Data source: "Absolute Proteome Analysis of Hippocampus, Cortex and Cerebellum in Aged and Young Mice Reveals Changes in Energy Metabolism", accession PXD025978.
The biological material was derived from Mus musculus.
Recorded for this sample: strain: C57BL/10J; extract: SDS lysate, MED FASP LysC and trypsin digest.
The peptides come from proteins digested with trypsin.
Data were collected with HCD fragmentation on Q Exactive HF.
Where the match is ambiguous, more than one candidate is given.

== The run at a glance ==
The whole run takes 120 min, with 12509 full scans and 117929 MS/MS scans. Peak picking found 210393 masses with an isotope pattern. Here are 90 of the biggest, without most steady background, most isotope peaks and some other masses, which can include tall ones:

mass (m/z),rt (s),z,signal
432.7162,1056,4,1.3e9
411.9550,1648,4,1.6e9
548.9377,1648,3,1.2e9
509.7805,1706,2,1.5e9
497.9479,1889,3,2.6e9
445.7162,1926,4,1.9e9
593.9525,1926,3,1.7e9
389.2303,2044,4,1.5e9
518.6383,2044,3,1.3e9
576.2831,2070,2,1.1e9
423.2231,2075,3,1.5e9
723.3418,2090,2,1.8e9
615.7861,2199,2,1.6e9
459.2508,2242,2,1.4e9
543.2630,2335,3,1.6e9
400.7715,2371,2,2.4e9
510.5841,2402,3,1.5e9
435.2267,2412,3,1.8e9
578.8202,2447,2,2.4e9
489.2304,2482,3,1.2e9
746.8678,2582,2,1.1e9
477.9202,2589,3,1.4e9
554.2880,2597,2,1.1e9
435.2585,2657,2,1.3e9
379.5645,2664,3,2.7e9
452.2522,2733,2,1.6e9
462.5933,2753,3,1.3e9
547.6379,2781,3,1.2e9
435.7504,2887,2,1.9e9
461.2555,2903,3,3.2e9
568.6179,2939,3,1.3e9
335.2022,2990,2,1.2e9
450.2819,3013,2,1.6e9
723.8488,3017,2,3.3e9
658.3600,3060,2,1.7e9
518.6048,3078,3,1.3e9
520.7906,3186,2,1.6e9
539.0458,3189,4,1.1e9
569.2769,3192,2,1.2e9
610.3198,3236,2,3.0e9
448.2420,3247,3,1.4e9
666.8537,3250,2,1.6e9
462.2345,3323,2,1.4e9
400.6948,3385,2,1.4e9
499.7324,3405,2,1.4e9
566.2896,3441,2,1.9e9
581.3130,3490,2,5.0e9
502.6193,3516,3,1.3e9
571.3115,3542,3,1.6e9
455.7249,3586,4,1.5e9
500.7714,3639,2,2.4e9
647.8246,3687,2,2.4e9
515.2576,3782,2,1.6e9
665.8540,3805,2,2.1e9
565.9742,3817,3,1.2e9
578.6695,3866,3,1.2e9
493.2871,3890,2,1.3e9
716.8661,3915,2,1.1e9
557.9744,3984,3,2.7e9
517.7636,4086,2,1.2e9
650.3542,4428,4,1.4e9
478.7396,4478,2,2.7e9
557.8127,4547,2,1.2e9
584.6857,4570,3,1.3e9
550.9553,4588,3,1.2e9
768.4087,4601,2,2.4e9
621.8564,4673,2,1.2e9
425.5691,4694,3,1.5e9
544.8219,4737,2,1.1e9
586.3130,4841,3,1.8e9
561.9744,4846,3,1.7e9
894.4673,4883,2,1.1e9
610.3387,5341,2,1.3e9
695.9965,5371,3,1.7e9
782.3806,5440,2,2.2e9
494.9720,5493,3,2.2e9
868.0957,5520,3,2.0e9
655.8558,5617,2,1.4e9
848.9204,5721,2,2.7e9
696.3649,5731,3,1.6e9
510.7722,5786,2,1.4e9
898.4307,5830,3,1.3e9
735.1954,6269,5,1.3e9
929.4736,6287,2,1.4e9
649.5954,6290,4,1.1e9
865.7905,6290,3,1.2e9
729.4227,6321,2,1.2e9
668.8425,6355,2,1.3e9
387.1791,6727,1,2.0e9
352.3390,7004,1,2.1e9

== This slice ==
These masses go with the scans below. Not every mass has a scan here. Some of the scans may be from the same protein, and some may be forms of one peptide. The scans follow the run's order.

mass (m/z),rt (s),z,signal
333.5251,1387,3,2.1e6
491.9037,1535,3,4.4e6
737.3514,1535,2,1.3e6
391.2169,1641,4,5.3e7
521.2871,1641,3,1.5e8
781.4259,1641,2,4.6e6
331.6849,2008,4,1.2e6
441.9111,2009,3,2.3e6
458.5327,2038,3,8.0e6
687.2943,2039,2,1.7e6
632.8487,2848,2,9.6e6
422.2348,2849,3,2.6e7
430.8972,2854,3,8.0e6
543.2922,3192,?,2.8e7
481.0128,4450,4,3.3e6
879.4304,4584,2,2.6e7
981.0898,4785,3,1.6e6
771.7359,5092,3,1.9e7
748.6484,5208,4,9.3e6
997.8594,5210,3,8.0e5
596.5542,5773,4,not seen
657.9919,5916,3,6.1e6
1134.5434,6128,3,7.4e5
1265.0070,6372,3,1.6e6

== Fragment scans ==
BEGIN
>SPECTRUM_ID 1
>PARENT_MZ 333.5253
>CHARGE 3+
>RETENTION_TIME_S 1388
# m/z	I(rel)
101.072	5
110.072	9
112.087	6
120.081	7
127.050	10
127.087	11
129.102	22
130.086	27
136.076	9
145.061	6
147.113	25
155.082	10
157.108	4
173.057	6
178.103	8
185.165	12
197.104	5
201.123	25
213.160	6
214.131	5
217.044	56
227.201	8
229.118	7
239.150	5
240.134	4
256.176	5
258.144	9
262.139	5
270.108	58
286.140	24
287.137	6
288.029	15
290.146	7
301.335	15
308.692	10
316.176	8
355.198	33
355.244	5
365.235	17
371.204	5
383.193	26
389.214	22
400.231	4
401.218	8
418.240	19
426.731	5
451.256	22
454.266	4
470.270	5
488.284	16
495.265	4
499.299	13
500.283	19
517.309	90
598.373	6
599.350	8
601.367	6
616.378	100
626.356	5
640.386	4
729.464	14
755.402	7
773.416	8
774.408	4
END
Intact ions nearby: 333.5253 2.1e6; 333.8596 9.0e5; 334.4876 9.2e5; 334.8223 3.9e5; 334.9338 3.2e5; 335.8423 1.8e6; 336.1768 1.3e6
Putative IDs:
1) PGDIVVRDK (0.99)
From: Leucine--tRNA ligase, cytoplasmic (Lars1, Q8BMJ2)
Fragment ions: 147.11 y1, 262.14 y2, 418.24 y3, 517.31 y4, 616.38 y5, 308.69 y5^2, 729.46 y6, 365.24 y6^2, 451.26 y8^2, 155.08 b2, 270.11 b3, 383.19 b4, 426.73 b8^2, 129.10 y1-H2O, 130.09 y1-NH3, 400.23 y3-H2O, 401.22 y3-NH3, 499.30 y4-H2O, 500.28 y4-NH3, 598.37 y5-H2O, 599.35 y5-NH3, 127.09 a2, 355.20 a4, 145.06 GD-CO internal, 173.06 GD internal, 185.17 IV-CO internal, 201.12 DI-CO internal, 213.16 IV internal, 229.12 DI internal, 256.18 VR internal, 286.14 GDI internal, 355.24 VVR internal, 371.20 VRD internal, 470.27 VVRD internal, 112.09 imm R-NH3

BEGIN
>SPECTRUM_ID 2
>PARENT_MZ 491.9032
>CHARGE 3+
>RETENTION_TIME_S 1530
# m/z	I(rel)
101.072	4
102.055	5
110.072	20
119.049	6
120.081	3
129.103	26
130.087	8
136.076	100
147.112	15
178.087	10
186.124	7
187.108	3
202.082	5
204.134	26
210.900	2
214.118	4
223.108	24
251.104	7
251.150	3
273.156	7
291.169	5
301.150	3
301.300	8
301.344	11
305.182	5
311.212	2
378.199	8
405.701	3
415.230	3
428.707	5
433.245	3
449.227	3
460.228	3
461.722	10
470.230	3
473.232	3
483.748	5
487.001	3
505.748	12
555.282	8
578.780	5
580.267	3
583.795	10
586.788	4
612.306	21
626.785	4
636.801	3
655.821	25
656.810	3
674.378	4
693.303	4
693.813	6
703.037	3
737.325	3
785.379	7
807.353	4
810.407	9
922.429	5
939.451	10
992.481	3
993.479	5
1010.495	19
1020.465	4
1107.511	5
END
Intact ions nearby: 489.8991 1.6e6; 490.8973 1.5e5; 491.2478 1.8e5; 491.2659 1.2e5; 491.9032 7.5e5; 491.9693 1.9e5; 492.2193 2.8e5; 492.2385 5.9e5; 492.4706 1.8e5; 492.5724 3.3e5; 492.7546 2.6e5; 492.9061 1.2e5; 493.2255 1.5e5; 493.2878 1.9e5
Putative IDs:
1) YSGGVAEYRASEGK (0.99)
From: GMP reductase 2 (Gmpr2, Q99L27)
Fragment ions: 147.11 y1, 204.13 y2, 810.41 y7, 939.45 y8, 470.23 y8^2, 1010.50 y9, 505.75 y9^2, 555.28 y10^2, 583.80 y11^2, 612.31 y12^2, 655.82 y13^2, 251.10 b2, 129.10 y1-H2O, 130.09 y1-NH3, 186.12 y2-H2O, 187.11 y2-NH3, 473.23 y5-H2O, 922.43 y8-NH3, 461.72 y8-NH3^2, 992.48 y9-H2O, 993.48 y9-NH3, 626.79 b12-H2O^2, 223.11 a2, 202.08 SGG internal, 214.12 GGV internal, 301.15 SGGV internal, 102.06 imm E, 136.08 imm Y

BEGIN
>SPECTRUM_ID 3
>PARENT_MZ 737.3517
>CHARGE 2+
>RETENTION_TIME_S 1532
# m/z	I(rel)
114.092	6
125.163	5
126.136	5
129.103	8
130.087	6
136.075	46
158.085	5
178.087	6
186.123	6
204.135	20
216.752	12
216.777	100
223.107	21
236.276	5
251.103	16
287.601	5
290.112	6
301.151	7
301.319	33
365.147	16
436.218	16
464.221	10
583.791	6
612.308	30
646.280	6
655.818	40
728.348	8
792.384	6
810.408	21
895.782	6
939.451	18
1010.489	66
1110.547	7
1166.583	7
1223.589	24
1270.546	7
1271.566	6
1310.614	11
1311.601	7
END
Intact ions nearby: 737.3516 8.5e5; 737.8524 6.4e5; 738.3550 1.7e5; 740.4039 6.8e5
The same neutral mass as scan 2, in a different charge state and at about the same time. The peaks in common include that scan's b2, y2, y7, y8, y9, y11^2, y12^2 and y13^2.
Putative IDs:
1) YSGGVAEYRASEGK (0.99)
From: GMP reductase 2 (Gmpr2, Q99L27)
Fragment ions: 204.14 y2, 810.41 y7, 939.45 y8, 1010.49 y9, 1166.58 y11, 583.79 y11^2, 1223.59 y12, 612.31 y12^2, 1310.61 y13, 655.82 y13^2, 251.10 b2, 365.15 b4, 464.22 b5, 1270.55 b12, 129.10 y1-H2O, 130.09 y1-NH3, 186.12 y2-H2O, 792.38 y7-H2O, 290.11 b3-H2O, 646.28 b7-H2O, 223.11 a2, 436.22 a5, 728.35 prec-H2O^2, 301.15 SGGV internal, 136.08 imm Y

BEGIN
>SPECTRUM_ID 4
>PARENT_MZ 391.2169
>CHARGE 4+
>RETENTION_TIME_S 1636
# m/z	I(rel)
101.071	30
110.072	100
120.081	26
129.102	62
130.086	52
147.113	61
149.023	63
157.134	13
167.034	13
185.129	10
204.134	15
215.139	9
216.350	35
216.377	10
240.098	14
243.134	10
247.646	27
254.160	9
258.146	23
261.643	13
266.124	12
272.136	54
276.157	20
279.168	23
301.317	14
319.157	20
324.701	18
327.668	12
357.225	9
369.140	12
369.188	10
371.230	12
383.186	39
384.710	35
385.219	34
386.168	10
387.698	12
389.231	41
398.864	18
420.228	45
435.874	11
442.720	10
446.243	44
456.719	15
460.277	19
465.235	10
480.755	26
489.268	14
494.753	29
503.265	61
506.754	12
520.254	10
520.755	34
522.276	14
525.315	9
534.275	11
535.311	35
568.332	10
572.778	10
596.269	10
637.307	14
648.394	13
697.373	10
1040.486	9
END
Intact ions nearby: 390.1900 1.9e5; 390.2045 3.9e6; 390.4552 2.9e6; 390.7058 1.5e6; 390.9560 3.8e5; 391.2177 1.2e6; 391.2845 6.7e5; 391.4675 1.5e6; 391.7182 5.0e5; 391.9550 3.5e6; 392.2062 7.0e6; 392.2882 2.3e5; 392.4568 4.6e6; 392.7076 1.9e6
Putative IDs:
1) AIRGHLENNPALEK (0.99)
From: Large ribosomal subunit protein uL10 (Rplp0, P14869)
Fragment ions: 147.11 y1, 276.16 y2, 460.28 y4, 279.17 y5^2, 185.13 b2, 535.31 b5, 648.39 b6, 324.70 b6^2, 446.24 b8^2, 503.27 b9^2, 129.10 y1-H2O, 130.09 y1-NH3, 258.15 y2-H2O, 371.23 y3-H2O, 494.75 b9-NH3^2, 157.13 a2, 110.07 imm H

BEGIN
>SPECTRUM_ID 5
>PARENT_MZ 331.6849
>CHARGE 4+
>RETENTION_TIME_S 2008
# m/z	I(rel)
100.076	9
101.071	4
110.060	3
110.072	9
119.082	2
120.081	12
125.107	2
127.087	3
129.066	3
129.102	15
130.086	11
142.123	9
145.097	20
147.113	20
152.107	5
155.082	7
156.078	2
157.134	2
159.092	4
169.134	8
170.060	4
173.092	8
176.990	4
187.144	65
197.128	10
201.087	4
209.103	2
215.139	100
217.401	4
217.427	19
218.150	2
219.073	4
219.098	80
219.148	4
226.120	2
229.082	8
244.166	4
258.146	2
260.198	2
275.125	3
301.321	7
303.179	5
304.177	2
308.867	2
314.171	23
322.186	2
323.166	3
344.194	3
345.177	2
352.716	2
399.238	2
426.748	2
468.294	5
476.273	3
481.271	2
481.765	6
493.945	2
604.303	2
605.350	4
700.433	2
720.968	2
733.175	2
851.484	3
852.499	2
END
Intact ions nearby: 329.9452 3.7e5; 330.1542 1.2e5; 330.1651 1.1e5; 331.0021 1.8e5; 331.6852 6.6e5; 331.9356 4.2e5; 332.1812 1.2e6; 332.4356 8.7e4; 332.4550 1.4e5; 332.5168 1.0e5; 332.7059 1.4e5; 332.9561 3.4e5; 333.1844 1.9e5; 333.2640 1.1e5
Putative IDs:
1) ATATQFVHHALK (0.99)
From: Ras GTPase-activating protein 1 (Rasa1, E9PYG6)
Fragment ions: 147.11 y1, 260.20 y2, 468.29 y4, 605.35 y5, 303.18 y5^2, 352.72 y6^2, 851.48 y7, 173.09 b2, 345.18 b4, 129.10 y1-H2O, 130.09 y1-NH3, 481.77 y8-NH3^2, 155.08 b2-H2O, 226.12 b3-H2O, 145.10 a2, 322.19 HAL internal, 101.07 imm Q, 110.07 imm H, 120.08 imm F

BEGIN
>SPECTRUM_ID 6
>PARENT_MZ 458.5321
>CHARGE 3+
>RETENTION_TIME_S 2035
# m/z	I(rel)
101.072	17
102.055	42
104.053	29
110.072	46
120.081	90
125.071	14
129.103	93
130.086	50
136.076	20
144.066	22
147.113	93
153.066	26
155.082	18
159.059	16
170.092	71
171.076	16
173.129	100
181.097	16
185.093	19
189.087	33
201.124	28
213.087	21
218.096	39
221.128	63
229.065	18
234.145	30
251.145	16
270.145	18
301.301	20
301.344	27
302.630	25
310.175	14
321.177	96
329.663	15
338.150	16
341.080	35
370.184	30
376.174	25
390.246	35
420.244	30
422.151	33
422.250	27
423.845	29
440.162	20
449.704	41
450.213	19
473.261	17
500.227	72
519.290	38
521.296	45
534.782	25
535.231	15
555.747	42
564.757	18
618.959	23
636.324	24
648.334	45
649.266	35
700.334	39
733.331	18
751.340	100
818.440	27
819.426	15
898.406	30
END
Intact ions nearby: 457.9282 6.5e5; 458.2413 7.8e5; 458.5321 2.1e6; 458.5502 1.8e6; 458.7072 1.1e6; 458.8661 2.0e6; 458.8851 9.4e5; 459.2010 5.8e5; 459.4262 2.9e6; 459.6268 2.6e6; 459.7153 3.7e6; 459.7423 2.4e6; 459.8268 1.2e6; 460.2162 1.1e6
Putative IDs:
1) NMETFCEESRK (0.99)
From: Leucine--tRNA ligase, cytoplasmic (Lars1, Q8BMJ2)
Fragment ions: 147.11 y1, 390.25 y3, 519.29 y4, 648.33 y5, 751.34 y6, 376.17 y6^2, 898.41 y7, 449.70 y7^2, 500.23 y8^2, 564.76 y9^2, 129.10 y1-H2O, 130.09 y1-NH3, 251.15 y4-H2O^2, 733.33 y6-H2O, 555.75 y9-H2O^2, 229.07 b2-NH3, 218.10 a2, 102.06 imm E, 104.05 imm M, 120.08 imm F

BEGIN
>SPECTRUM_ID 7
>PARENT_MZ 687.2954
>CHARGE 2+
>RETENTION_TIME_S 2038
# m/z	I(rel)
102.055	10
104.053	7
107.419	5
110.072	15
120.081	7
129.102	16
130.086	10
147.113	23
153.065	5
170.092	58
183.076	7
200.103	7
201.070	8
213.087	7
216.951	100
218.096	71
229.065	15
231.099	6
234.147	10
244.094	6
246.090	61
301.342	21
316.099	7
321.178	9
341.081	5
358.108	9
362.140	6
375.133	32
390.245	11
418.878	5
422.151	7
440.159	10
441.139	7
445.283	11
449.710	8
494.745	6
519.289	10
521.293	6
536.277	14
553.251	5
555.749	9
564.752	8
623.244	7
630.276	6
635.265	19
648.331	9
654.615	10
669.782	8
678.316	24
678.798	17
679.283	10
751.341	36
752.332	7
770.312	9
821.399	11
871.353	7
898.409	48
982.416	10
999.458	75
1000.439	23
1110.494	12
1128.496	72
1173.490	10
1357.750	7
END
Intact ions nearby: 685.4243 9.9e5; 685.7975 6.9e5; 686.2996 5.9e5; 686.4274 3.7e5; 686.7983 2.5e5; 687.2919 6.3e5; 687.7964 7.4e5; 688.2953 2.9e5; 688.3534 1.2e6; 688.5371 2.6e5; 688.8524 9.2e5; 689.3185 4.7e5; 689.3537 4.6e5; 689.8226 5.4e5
Same neutral mass as scan 6, in a different charge state and at about the same time. The peaks in common include scan 6's y1, y3, y4, y5, y6, y7, y7^2 and y9^2.
Putative IDs:
1) NMETFCEESRK (0.99)
From: Leucine--tRNA ligase, cytoplasmic (Lars1, Q8BMJ2)
Fragment ions: 147.11 y1, 390.25 y3, 519.29 y4, 648.33 y5, 751.34 y6, 898.41 y7, 449.71 y7^2, 999.46 y8, 1128.50 y9, 564.75 y9^2, 630.28 y10^2, 246.09 b2, 375.13 b3, 623.24 b5, 129.10 y1-H2O, 130.09 y1-NH3, 1110.49 y9-H2O, 555.75 y9-H2O^2, 229.07 b2-NH3, 358.11 b3-NH3, 218.10 a2, 213.09 ET-H2O internal, 231.10 ET internal, 362.14 MET internal, 102.06 imm E, 104.05 imm M, 120.08 imm F

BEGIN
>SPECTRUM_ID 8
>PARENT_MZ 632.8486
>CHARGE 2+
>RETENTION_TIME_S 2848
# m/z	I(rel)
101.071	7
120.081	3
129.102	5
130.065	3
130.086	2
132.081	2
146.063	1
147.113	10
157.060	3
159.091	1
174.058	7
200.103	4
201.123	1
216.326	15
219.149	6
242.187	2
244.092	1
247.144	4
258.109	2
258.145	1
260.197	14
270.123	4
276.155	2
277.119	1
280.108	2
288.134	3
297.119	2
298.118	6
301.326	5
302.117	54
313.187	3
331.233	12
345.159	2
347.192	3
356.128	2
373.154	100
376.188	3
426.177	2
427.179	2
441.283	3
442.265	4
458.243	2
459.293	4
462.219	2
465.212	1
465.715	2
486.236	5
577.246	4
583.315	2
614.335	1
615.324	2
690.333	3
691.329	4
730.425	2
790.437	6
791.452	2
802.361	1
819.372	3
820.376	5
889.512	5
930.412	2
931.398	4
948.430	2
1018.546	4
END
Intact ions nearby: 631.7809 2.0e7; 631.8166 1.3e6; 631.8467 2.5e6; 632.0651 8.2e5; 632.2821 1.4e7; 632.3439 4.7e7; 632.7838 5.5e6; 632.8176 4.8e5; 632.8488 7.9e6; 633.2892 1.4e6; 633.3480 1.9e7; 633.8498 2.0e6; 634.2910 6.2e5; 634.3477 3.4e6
Putative IDs:
1) VFEVSASRLEK (0.90)
From: Leucine--tRNA ligase, cytoplasmic (Lars1, Q8BMJ2)
Fragment ions: 147.11 y1, 276.16 y2, 790.44 y7, 889.51 y8, 1018.55 y9, 583.32 y10^2, 247.14 b2, 376.19 b3, 129.10 y1-H2O, 130.09 y1-NH3, 258.15 y2-H2O, 219.15 a2, 120.08 imm F
Another precursor seems to contribute: EWQELDDAEK (2+, m/z 631.78): 347.19 y3, 462.22 y4, 577.25 y5, 690.33 y6, 819.37 y7

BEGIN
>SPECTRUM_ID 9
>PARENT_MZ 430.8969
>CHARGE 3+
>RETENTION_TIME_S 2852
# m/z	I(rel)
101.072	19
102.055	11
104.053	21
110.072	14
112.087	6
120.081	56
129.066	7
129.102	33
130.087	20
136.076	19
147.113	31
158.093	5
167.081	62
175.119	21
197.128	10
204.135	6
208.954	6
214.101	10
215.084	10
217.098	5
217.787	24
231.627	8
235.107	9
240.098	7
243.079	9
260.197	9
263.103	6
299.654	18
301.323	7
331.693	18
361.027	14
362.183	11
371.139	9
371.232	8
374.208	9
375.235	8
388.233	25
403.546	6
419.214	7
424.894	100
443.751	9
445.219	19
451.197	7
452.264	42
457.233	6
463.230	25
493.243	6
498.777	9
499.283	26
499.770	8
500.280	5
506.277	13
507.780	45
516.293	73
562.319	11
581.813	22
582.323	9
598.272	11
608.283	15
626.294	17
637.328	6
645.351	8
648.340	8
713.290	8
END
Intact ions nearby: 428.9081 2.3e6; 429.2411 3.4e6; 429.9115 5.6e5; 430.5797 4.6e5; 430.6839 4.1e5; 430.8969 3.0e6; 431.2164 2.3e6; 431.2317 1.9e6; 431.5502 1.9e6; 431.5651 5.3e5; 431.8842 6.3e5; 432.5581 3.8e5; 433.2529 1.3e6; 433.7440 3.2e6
Putative IDs:
1) QMQQIRMSLR (0.99)
From: Large ribosomal subunit protein uL10 (Rplp0, P14869)
Fragment ions: 175.12 y1, 375.24 y3, 506.28 y4, 331.69 y5^2, 388.23 y6^2, 452.26 y7^2, 516.29 y8^2, 581.81 y9^2, 158.09 y1-NH3, 645.35 y5-NH3, 443.75 y7-NH3^2, 507.78 y8-NH3^2, 243.08 b2-NH3, 371.14 b3-NH3, 493.24 b8-H2O^2, 101.07 a1, 424.89 prec-H2O^3, 104.05 imm M, 112.09 imm R-NH3

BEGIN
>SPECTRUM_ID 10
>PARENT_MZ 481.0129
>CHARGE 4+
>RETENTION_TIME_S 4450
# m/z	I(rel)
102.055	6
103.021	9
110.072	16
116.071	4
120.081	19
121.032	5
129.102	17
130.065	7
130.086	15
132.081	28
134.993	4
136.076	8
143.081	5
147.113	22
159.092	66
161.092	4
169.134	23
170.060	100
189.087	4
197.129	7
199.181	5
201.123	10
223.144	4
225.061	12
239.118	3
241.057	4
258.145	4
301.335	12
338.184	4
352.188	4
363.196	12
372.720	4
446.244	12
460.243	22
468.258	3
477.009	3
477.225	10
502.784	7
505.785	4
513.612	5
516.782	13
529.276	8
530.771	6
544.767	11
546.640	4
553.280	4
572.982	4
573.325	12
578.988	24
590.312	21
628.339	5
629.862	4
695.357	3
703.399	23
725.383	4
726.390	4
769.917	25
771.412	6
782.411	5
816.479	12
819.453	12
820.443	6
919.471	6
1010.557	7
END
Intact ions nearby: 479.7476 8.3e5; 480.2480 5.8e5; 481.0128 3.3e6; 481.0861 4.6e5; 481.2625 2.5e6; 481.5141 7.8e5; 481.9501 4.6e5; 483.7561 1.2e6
Putative IDs:
1) WPVSVRAN[Deamidated]GHLLLNSEK (0.90)
From: Leucine--tRNA ligase, cytoplasmic (Lars1, Q8BMJ2)
Fragment ions: 147.11 y1, 477.23 y4, 239.12 y4^2, 590.31 y5, 703.40 y6, 816.48 y7, 1010.56 y9, 505.79 y9^2, 726.39 y13^2, 769.92 y14^2, 513.61 y14^3, 819.45 y15^2, 546.64 y15^3, 578.99 y16^3, 553.28 b10^2, 129.10 y1-H2O, 130.09 y1-NH3, 258.15 y2-H2O, 544.77 b10-NH3^2, 771.41 b14-NH3^2, 169.13 PV-CO internal, 197.13 PV internal, 102.06 imm E, 110.07 imm H, 159.09 imm W

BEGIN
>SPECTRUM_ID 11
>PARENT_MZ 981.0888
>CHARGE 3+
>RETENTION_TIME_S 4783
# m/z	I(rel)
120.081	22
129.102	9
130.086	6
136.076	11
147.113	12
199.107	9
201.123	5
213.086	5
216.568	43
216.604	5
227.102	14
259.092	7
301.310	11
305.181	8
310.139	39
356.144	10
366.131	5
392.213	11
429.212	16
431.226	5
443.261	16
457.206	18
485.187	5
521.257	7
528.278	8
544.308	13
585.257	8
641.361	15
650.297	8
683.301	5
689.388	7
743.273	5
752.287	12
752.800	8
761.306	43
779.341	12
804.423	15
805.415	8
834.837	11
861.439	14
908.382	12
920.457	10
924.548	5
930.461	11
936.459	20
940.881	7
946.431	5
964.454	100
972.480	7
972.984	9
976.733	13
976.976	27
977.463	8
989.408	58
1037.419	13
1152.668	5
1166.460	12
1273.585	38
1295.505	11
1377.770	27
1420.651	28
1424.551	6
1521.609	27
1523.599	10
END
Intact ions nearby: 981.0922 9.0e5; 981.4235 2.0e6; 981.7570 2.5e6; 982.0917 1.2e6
Putative IDs:
1) REIELYGCPPDFPEEEEEEEESSAK (0.99)
From: Leucine--tRNA ligase, cytoplasmic (Lars1, Q8BMJ2)
Fragment ions: 147.11 y1, 305.18 y3, 392.21 y4, 521.26 y5, 650.30 y6, 779.34 y7, 908.38 y8, 1037.42 y9, 1166.46 y10, 1295.51 y11, 1424.55 y12, 1521.61 y13, 761.31 y13^2, 834.84 y14^2, 940.88 y16^2, 989.41 y17^2, 528.28 b4, 641.36 b5, 804.42 b6, 861.44 b7, 431.23 b7^2, 964.45 b8, 1273.59 b11, 1420.65 b12, 129.10 y1-H2O, 130.09 y1-NH3, 201.12 y2-NH3, 752.80 y13-NH3^2, 936.46 a8, 199.11 PE-CO internal, 213.09 PD internal, 227.10 PE internal, 259.09 EE internal, 310.14 PPD internal, 356.14 PEE internal, 457.21 PPDF internal, 485.19 PEEE internal, 683.30 PPDFPE internal, 743.27 PEEEEE internal, 120.08 imm F, 136.08 imm Y

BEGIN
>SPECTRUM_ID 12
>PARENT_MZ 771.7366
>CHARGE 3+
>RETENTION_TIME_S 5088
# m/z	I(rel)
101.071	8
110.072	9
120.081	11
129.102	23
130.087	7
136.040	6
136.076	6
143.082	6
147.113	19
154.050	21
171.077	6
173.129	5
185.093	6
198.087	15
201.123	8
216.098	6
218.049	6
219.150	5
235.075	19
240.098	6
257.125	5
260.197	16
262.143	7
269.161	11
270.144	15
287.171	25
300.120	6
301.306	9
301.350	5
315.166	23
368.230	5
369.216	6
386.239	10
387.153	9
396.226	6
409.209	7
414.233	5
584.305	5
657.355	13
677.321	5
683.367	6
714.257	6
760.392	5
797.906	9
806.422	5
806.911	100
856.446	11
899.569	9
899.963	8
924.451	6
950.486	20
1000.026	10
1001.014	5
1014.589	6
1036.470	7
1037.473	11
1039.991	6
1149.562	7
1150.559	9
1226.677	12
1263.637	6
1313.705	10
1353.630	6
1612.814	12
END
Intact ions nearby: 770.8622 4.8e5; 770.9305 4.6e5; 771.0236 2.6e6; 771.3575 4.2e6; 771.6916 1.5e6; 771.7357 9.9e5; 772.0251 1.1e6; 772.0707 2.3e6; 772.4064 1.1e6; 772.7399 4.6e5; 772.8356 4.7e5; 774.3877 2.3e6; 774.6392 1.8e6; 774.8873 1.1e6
Putative IDs:
1) GTGVVTSVPSDSPDDLAALRDLK (0.99)
From: Leucine--tRNA ligase, cytoplasmic (Lars1, Q8BMJ2)
Fragment ions: 147.11 y1, 260.20 y2, 899.57 y8, 1014.59 y9, 1226.68 y11, 1313.71 y12, 657.36 y12^2, 1612.81 y15, 806.91 y15^2, 856.45 y16^2, 899.96 y17^2, 950.49 y18^2, 1000.03 y19^2, 216.10 b3, 315.17 b4, 414.23 b5, 129.10 y1-H2O, 130.09 y1-NH3, 797.91 y15-H2O^2, 198.09 b3-H2O, 396.23 b5-H2O, 584.31 b7-H2O, 683.37 b8-H2O, 287.17 a4, 386.24 a5, 143.08 AA internal, 173.13 VT-CO internal, 185.09 PS internal, 201.12 VT internal, 300.12 PSD internal, 387.15 PSDS internal

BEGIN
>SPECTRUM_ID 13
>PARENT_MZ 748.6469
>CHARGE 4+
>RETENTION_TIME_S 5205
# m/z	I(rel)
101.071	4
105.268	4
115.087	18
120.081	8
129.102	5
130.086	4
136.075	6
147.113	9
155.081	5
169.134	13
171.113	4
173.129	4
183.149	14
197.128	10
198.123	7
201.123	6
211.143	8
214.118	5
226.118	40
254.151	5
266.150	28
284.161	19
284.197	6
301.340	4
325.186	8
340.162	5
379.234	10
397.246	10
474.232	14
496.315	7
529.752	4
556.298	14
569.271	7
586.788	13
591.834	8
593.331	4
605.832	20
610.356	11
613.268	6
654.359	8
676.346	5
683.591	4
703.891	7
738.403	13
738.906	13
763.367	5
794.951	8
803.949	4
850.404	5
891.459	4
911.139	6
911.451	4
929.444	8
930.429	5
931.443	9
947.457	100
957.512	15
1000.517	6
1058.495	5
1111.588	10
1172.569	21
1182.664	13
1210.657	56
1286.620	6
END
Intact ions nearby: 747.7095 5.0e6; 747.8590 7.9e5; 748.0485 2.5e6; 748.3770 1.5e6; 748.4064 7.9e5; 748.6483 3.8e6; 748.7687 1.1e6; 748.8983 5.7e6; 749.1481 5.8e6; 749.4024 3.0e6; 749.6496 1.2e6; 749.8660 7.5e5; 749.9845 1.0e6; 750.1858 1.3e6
Putative IDs:
1) PLNVFRTEPGVPVSLVNPQPSSGHFSTK (0.99)
From: Leucine--tRNA ligase, cytoplasmic (Lars1, Q8BMJ2)
Fragment ions: 147.11 y1, 676.35 y6, 226.12 y6^3, 763.37 y7, 850.40 y8, 947.46 y9, 474.23 y9^2, 1172.57 y11, 586.79 y11^2, 1286.62 y12, 891.46 y17^2, 211.14 b2, 325.19 b3, 957.51 b8, 1111.59 b10, 556.30 b10^2, 1210.66 b11, 605.83 b11^2, 654.36 b12^2, 703.89 b13^2, 803.95 b15^2, 129.10 y1-H2O, 130.09 y1-NH3, 929.44 y9-H2O, 930.43 y9-NH3, 1058.50 y10-NH3, 529.75 y10-NH3^2, 738.40 b14-H2O^2, 794.95 b15-H2O^2, 183.15 a2, 1182.66 a11, 155.08 PG internal, 169.13 VP-CO internal, 173.13 SL-CO internal, 197.13 VP internal, 201.12 SL internal, 214.12 NV internal, 254.15 PGV internal, 266.15 PVS-H2O internal, 284.16 PVS internal, 340.16 NPQ internal, 397.25 PVSL internal, 496.32 PVSLV internal, 610.36 PVSLVN internal, 613.27 PSSGHF internal, 101.07 imm Q, 120.08 imm F, 738.91 b14-H2O^2 13C

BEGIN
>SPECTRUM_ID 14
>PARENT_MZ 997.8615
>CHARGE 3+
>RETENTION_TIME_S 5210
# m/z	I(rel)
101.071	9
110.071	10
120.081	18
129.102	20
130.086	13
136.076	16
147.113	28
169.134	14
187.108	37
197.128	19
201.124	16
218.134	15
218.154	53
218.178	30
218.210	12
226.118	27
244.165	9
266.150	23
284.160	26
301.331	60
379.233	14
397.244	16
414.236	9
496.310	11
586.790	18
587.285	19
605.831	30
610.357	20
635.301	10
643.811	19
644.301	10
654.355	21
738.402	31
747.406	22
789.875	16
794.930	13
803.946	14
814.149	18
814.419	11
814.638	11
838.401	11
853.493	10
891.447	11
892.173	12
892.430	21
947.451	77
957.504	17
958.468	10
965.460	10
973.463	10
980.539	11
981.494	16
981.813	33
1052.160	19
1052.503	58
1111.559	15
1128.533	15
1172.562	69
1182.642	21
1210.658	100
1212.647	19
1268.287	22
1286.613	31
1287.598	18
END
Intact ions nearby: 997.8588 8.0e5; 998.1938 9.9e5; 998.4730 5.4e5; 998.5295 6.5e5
The same neutral mass as scan 13, in a different charge state and at about the same time. Recurring here: that scan's b12^2, b15^2, y1, y9, y11, y11^2, y12 and y17^2.
Putative IDs:
1) PLNVFRTEPGVPVSLVNPQPSSGHFSTK (0.90)
From: Leucine--tRNA ligase, cytoplasmic (Lars1, Q8BMJ2)
Fragment ions: 147.11 y1, 947.45 y9, 1172.56 y11, 586.79 y11^2, 1286.61 y12, 643.81 y12^2, 891.45 y17^2, 957.50 b8, 1210.66 b11, 605.83 b11^2, 654.36 b12^2, 747.41 b14^2, 803.95 b15^2, 853.49 b16^2, 129.10 y1-H2O, 130.09 y1-NH3, 635.30 y12-NH3^2, 738.40 b14-H2O^2, 266.15 PVS-H2O internal, 284.16 PVS internal, 397.24 PVSL internal, 414.24 SLVN internal, 496.31 PVSLV internal, 610.36 PVSLVN internal, 101.07 imm Q, 110.07 imm H, 120.08 imm F

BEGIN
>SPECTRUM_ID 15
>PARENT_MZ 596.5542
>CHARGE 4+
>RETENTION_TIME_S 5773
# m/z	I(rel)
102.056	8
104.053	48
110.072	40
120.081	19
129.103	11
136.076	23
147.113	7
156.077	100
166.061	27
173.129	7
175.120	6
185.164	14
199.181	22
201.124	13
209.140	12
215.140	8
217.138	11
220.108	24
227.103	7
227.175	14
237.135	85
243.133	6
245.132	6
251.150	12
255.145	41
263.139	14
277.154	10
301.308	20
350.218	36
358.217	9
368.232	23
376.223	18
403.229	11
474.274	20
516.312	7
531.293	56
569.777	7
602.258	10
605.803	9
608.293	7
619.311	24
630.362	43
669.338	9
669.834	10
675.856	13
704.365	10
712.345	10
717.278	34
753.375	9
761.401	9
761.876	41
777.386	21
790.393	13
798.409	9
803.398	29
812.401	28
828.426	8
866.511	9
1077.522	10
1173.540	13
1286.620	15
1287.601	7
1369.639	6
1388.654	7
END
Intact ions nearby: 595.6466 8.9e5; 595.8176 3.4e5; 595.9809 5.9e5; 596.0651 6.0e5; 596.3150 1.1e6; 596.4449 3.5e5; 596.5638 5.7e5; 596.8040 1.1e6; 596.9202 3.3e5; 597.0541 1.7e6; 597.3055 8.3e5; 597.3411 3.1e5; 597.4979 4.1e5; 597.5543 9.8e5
Putative IDs:
1) VHLTENGLRTDIGDTMVYLVH (0.90)
From: Leucine--tRNA ligase, cytoplasmic (Lars1, Q8BMJ2)
Fragment ions: 156.08 y1, 255.15 y2, 368.23 y3, 531.29 y4, 630.36 y5, 761.40 y6, 237.14 b2, 350.22 b3, 803.40 b15-NH3^2, 209.14 a2, 215.14 LT internal, 251.15 HL internal, 263.14 VY internal, 277.15 YL internal, 376.22 VYL internal, 102.06 imm E, 104.05 imm M, 110.07 imm H, 136.08 imm Y

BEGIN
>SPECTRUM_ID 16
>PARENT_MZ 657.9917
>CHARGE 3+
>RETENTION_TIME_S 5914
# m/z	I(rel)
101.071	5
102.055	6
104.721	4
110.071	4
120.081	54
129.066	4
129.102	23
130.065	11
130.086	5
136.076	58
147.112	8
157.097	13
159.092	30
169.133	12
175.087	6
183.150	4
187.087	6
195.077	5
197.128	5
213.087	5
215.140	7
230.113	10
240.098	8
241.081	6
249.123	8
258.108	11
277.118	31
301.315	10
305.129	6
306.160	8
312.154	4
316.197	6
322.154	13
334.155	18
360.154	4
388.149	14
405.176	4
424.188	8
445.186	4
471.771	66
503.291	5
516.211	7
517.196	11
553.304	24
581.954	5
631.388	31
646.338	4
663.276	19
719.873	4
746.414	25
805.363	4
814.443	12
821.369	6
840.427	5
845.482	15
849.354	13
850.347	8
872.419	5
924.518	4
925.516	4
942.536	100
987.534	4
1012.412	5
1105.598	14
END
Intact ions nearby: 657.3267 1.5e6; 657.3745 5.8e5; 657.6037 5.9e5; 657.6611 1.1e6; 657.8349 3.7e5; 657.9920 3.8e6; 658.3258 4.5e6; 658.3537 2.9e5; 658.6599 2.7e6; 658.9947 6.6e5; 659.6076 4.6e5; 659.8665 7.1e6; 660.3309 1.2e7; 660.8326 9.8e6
Putative IDs:
1) QEFEFWYPVDLRASGK (0.99)
From: Leucine--tRNA ligase, cytoplasmic (Lars1, Q8BMJ2)
Fragment ions: 147.11 y1, 631.39 y6, 316.20 y6^2, 746.41 y7, 845.48 y8, 942.54 y9, 471.77 y9^2, 1105.60 y10, 553.30 y10^2, 646.34 y11^2, 719.87 y12^2, 258.11 b2, 405.18 b3, 129.10 y1-H2O, 130.09 y1-NH3, 924.52 y9-H2O, 925.52 y9-NH3, 240.10 b2-H2O, 241.08 b2-NH3, 388.15 b3-NH3, 516.21 b4-H2O, 517.20 b4-NH3, 663.28 b5-H2O, 849.35 b6-H2O, 850.35 b6-NH3, 1012.41 b7-H2O, 101.07 a1, 230.11 a2, 169.13 PV-CO internal, 197.13 PV internal, 249.12 EF-CO internal, 277.12 EF internal, 306.16 FW-CO internal, 312.15 PVD internal, 334.16 FW internal, 424.19 FEF internal, 102.06 imm E, 120.08 imm F, 136.08 imm Y, 159.09 imm W

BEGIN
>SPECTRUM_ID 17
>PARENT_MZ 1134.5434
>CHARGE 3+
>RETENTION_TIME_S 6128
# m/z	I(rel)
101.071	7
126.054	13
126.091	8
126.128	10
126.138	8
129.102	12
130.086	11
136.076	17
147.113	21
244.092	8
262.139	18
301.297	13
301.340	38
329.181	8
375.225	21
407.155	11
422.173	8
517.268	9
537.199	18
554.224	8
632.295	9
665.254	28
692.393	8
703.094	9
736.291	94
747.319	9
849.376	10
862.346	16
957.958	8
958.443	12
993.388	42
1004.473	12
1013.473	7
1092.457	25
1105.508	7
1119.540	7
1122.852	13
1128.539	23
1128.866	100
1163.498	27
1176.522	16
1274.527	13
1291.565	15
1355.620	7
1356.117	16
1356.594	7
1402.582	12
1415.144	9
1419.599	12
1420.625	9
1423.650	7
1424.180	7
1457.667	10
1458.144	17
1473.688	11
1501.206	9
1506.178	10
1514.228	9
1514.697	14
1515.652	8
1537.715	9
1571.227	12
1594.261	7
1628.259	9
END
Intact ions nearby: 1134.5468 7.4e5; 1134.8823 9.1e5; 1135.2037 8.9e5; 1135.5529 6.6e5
Putative IDs:
1) QSLQVIESAMERDRYMSPMEAQEFGILDK (0.90)
From: ATP-dependent Clp protease proteolytic subunit, mitochondrial (Clpp, O88696)
Fragment ions: 147.11 y1, 262.14 y2, 375.23 y3, 692.39 y6, 957.96 y16^2, 1423.65 y24^2, 329.18 b3, 1355.62 b23^2, 1457.67 b25^2, 1514.23 b26^2, 1628.26 b28^2, 129.10 y1-H2O, 130.09 y1-NH3, 632.30 y11-NH3^2, 1415.14 y24-NH3^2, 1004.47 b17-NH3^2, 1420.63 b24-NH3^2, 101.07 a1, 1128.54 prec-H2O^3, 1128.87 prec-NH3^3, 136.08 imm Y, 1356.12 b23^2 13C

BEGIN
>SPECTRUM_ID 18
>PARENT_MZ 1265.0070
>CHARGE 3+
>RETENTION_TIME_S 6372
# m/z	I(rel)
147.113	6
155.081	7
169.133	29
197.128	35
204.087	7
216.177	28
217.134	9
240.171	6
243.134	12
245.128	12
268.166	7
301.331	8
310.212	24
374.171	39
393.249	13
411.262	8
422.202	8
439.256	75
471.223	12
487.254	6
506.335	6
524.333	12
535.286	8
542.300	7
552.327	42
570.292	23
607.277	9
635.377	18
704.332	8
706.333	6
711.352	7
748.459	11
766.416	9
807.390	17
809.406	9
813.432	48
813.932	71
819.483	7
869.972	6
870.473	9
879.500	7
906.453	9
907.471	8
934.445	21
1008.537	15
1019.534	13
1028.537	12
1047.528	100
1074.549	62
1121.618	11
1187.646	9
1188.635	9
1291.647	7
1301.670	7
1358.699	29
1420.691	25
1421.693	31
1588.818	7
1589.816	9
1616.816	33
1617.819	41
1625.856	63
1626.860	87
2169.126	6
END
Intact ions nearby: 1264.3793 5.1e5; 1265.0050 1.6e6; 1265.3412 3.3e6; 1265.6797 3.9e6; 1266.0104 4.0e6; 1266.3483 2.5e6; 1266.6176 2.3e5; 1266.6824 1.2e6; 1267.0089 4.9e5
Putative IDs:
1) FGIRDDMVLPFEPVPVLEIPGIGNLPAVTVCDELK (0.99)
From: Leucine--tRNA ligase, cytoplasmic (Lars1, Q8BMJ2)
Fragment ions: 147.11 y1, 607.28 y5, 807.39 y7, 906.45 y8, 1074.55 y10, 1301.67 y12, 1358.70 y13, 1625.86 y16, 813.43 y16^2, 869.97 y17^2, 704.33 b6, 934.45 b8, 1047.53 b9, 1291.65 b11, 1420.69 b12, 1616.82 b14, 1019.53 a9, 1588.82 a14, 268.17 IPG internal, 310.21 VLP internal, 374.17 PFE internal, 393.25 PVPV internal, 439.26 PVLE internal, 471.22 PFEP internal, 487.25 LPFE internal, 506.34 PVPVL internal, 570.29 PFEPV internal, 635.38 PVPVLE internal, 813.93 y16^2 13C, 870.47 y17^2 13C, 1421.69 b12 13C, 1589.82 a14 13C, 1617.82 b14 13C, 1626.86 y16 13C

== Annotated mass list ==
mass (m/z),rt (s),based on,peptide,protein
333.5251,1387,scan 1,PGDIVVRDK,Lars1
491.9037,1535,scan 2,YSGGVAEYRASEGK,Gmpr2
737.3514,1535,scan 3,YSGGVAEYRASEGK,Gmpr2
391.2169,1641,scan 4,AIRGHLENNPALEK,Rplp0
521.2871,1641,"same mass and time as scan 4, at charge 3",AIRGHLENNPALEK,Rplp0
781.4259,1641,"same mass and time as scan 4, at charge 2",AIRGHLENNPALEK,Rplp0
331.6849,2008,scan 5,ATATQFVHHALK,Rasa1
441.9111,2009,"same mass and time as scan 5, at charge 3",ATATQFVHHALK,Rasa1
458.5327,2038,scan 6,NMETFCEESRK,Lars1
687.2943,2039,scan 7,NMETFCEESRK,Lars1
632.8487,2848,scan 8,VFEVSASRLEK,Lars1
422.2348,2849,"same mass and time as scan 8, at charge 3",VFEVSASRLEK,Lars1
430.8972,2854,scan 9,QMQQIRMSLR,Rplp0
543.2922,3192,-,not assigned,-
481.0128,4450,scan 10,WPVSVRAN[Deamidated]GHLLLNSEK,Lars1
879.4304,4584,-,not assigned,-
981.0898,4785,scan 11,REIELYGCPPDFPEEEEEEEESSAK,Lars1
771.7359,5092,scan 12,GTGVVTSVPSDSPDDLAALRDLK,Lars1
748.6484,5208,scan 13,PLNVFRTEPGVPVSLVNPQPSSGHFSTK,Lars1
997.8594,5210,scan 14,PLNVFRTEPGVPVSLVNPQPSSGHFSTK,Lars1
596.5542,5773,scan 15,VHLTENGLRTDIGDTMVYLVH,Lars1
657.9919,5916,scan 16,QEFEFWYPVDLRASGK,Lars1
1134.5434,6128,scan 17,QSLQVIESAMERDRYMSPMEAQEFGILDK,Clpp
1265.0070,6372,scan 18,FGIRDDMVLPFEPVPVLEIPGIGNLPAVTVCDELK,Lars1

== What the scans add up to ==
- Scans 1, 6, 7, 8, 10, 11, 12, 13, 14, 15, 16 and 18: 10 peptides of Leucine--tRNA ligase, cytoplasmic (Lars1, Q8BMJ2). These scans cover residues 29-39, 108-141, 387-409, 418-452, 551-561, 662-677, 702-718, 1059-1086 and 1158-1178 of its 1178 residues.
- Scans 4 and 9: 2 peptides of Large ribosomal subunit protein uL10 (Rplp0, P14869). These scans cover residues 39-48 and 64-77 of its 317 residues.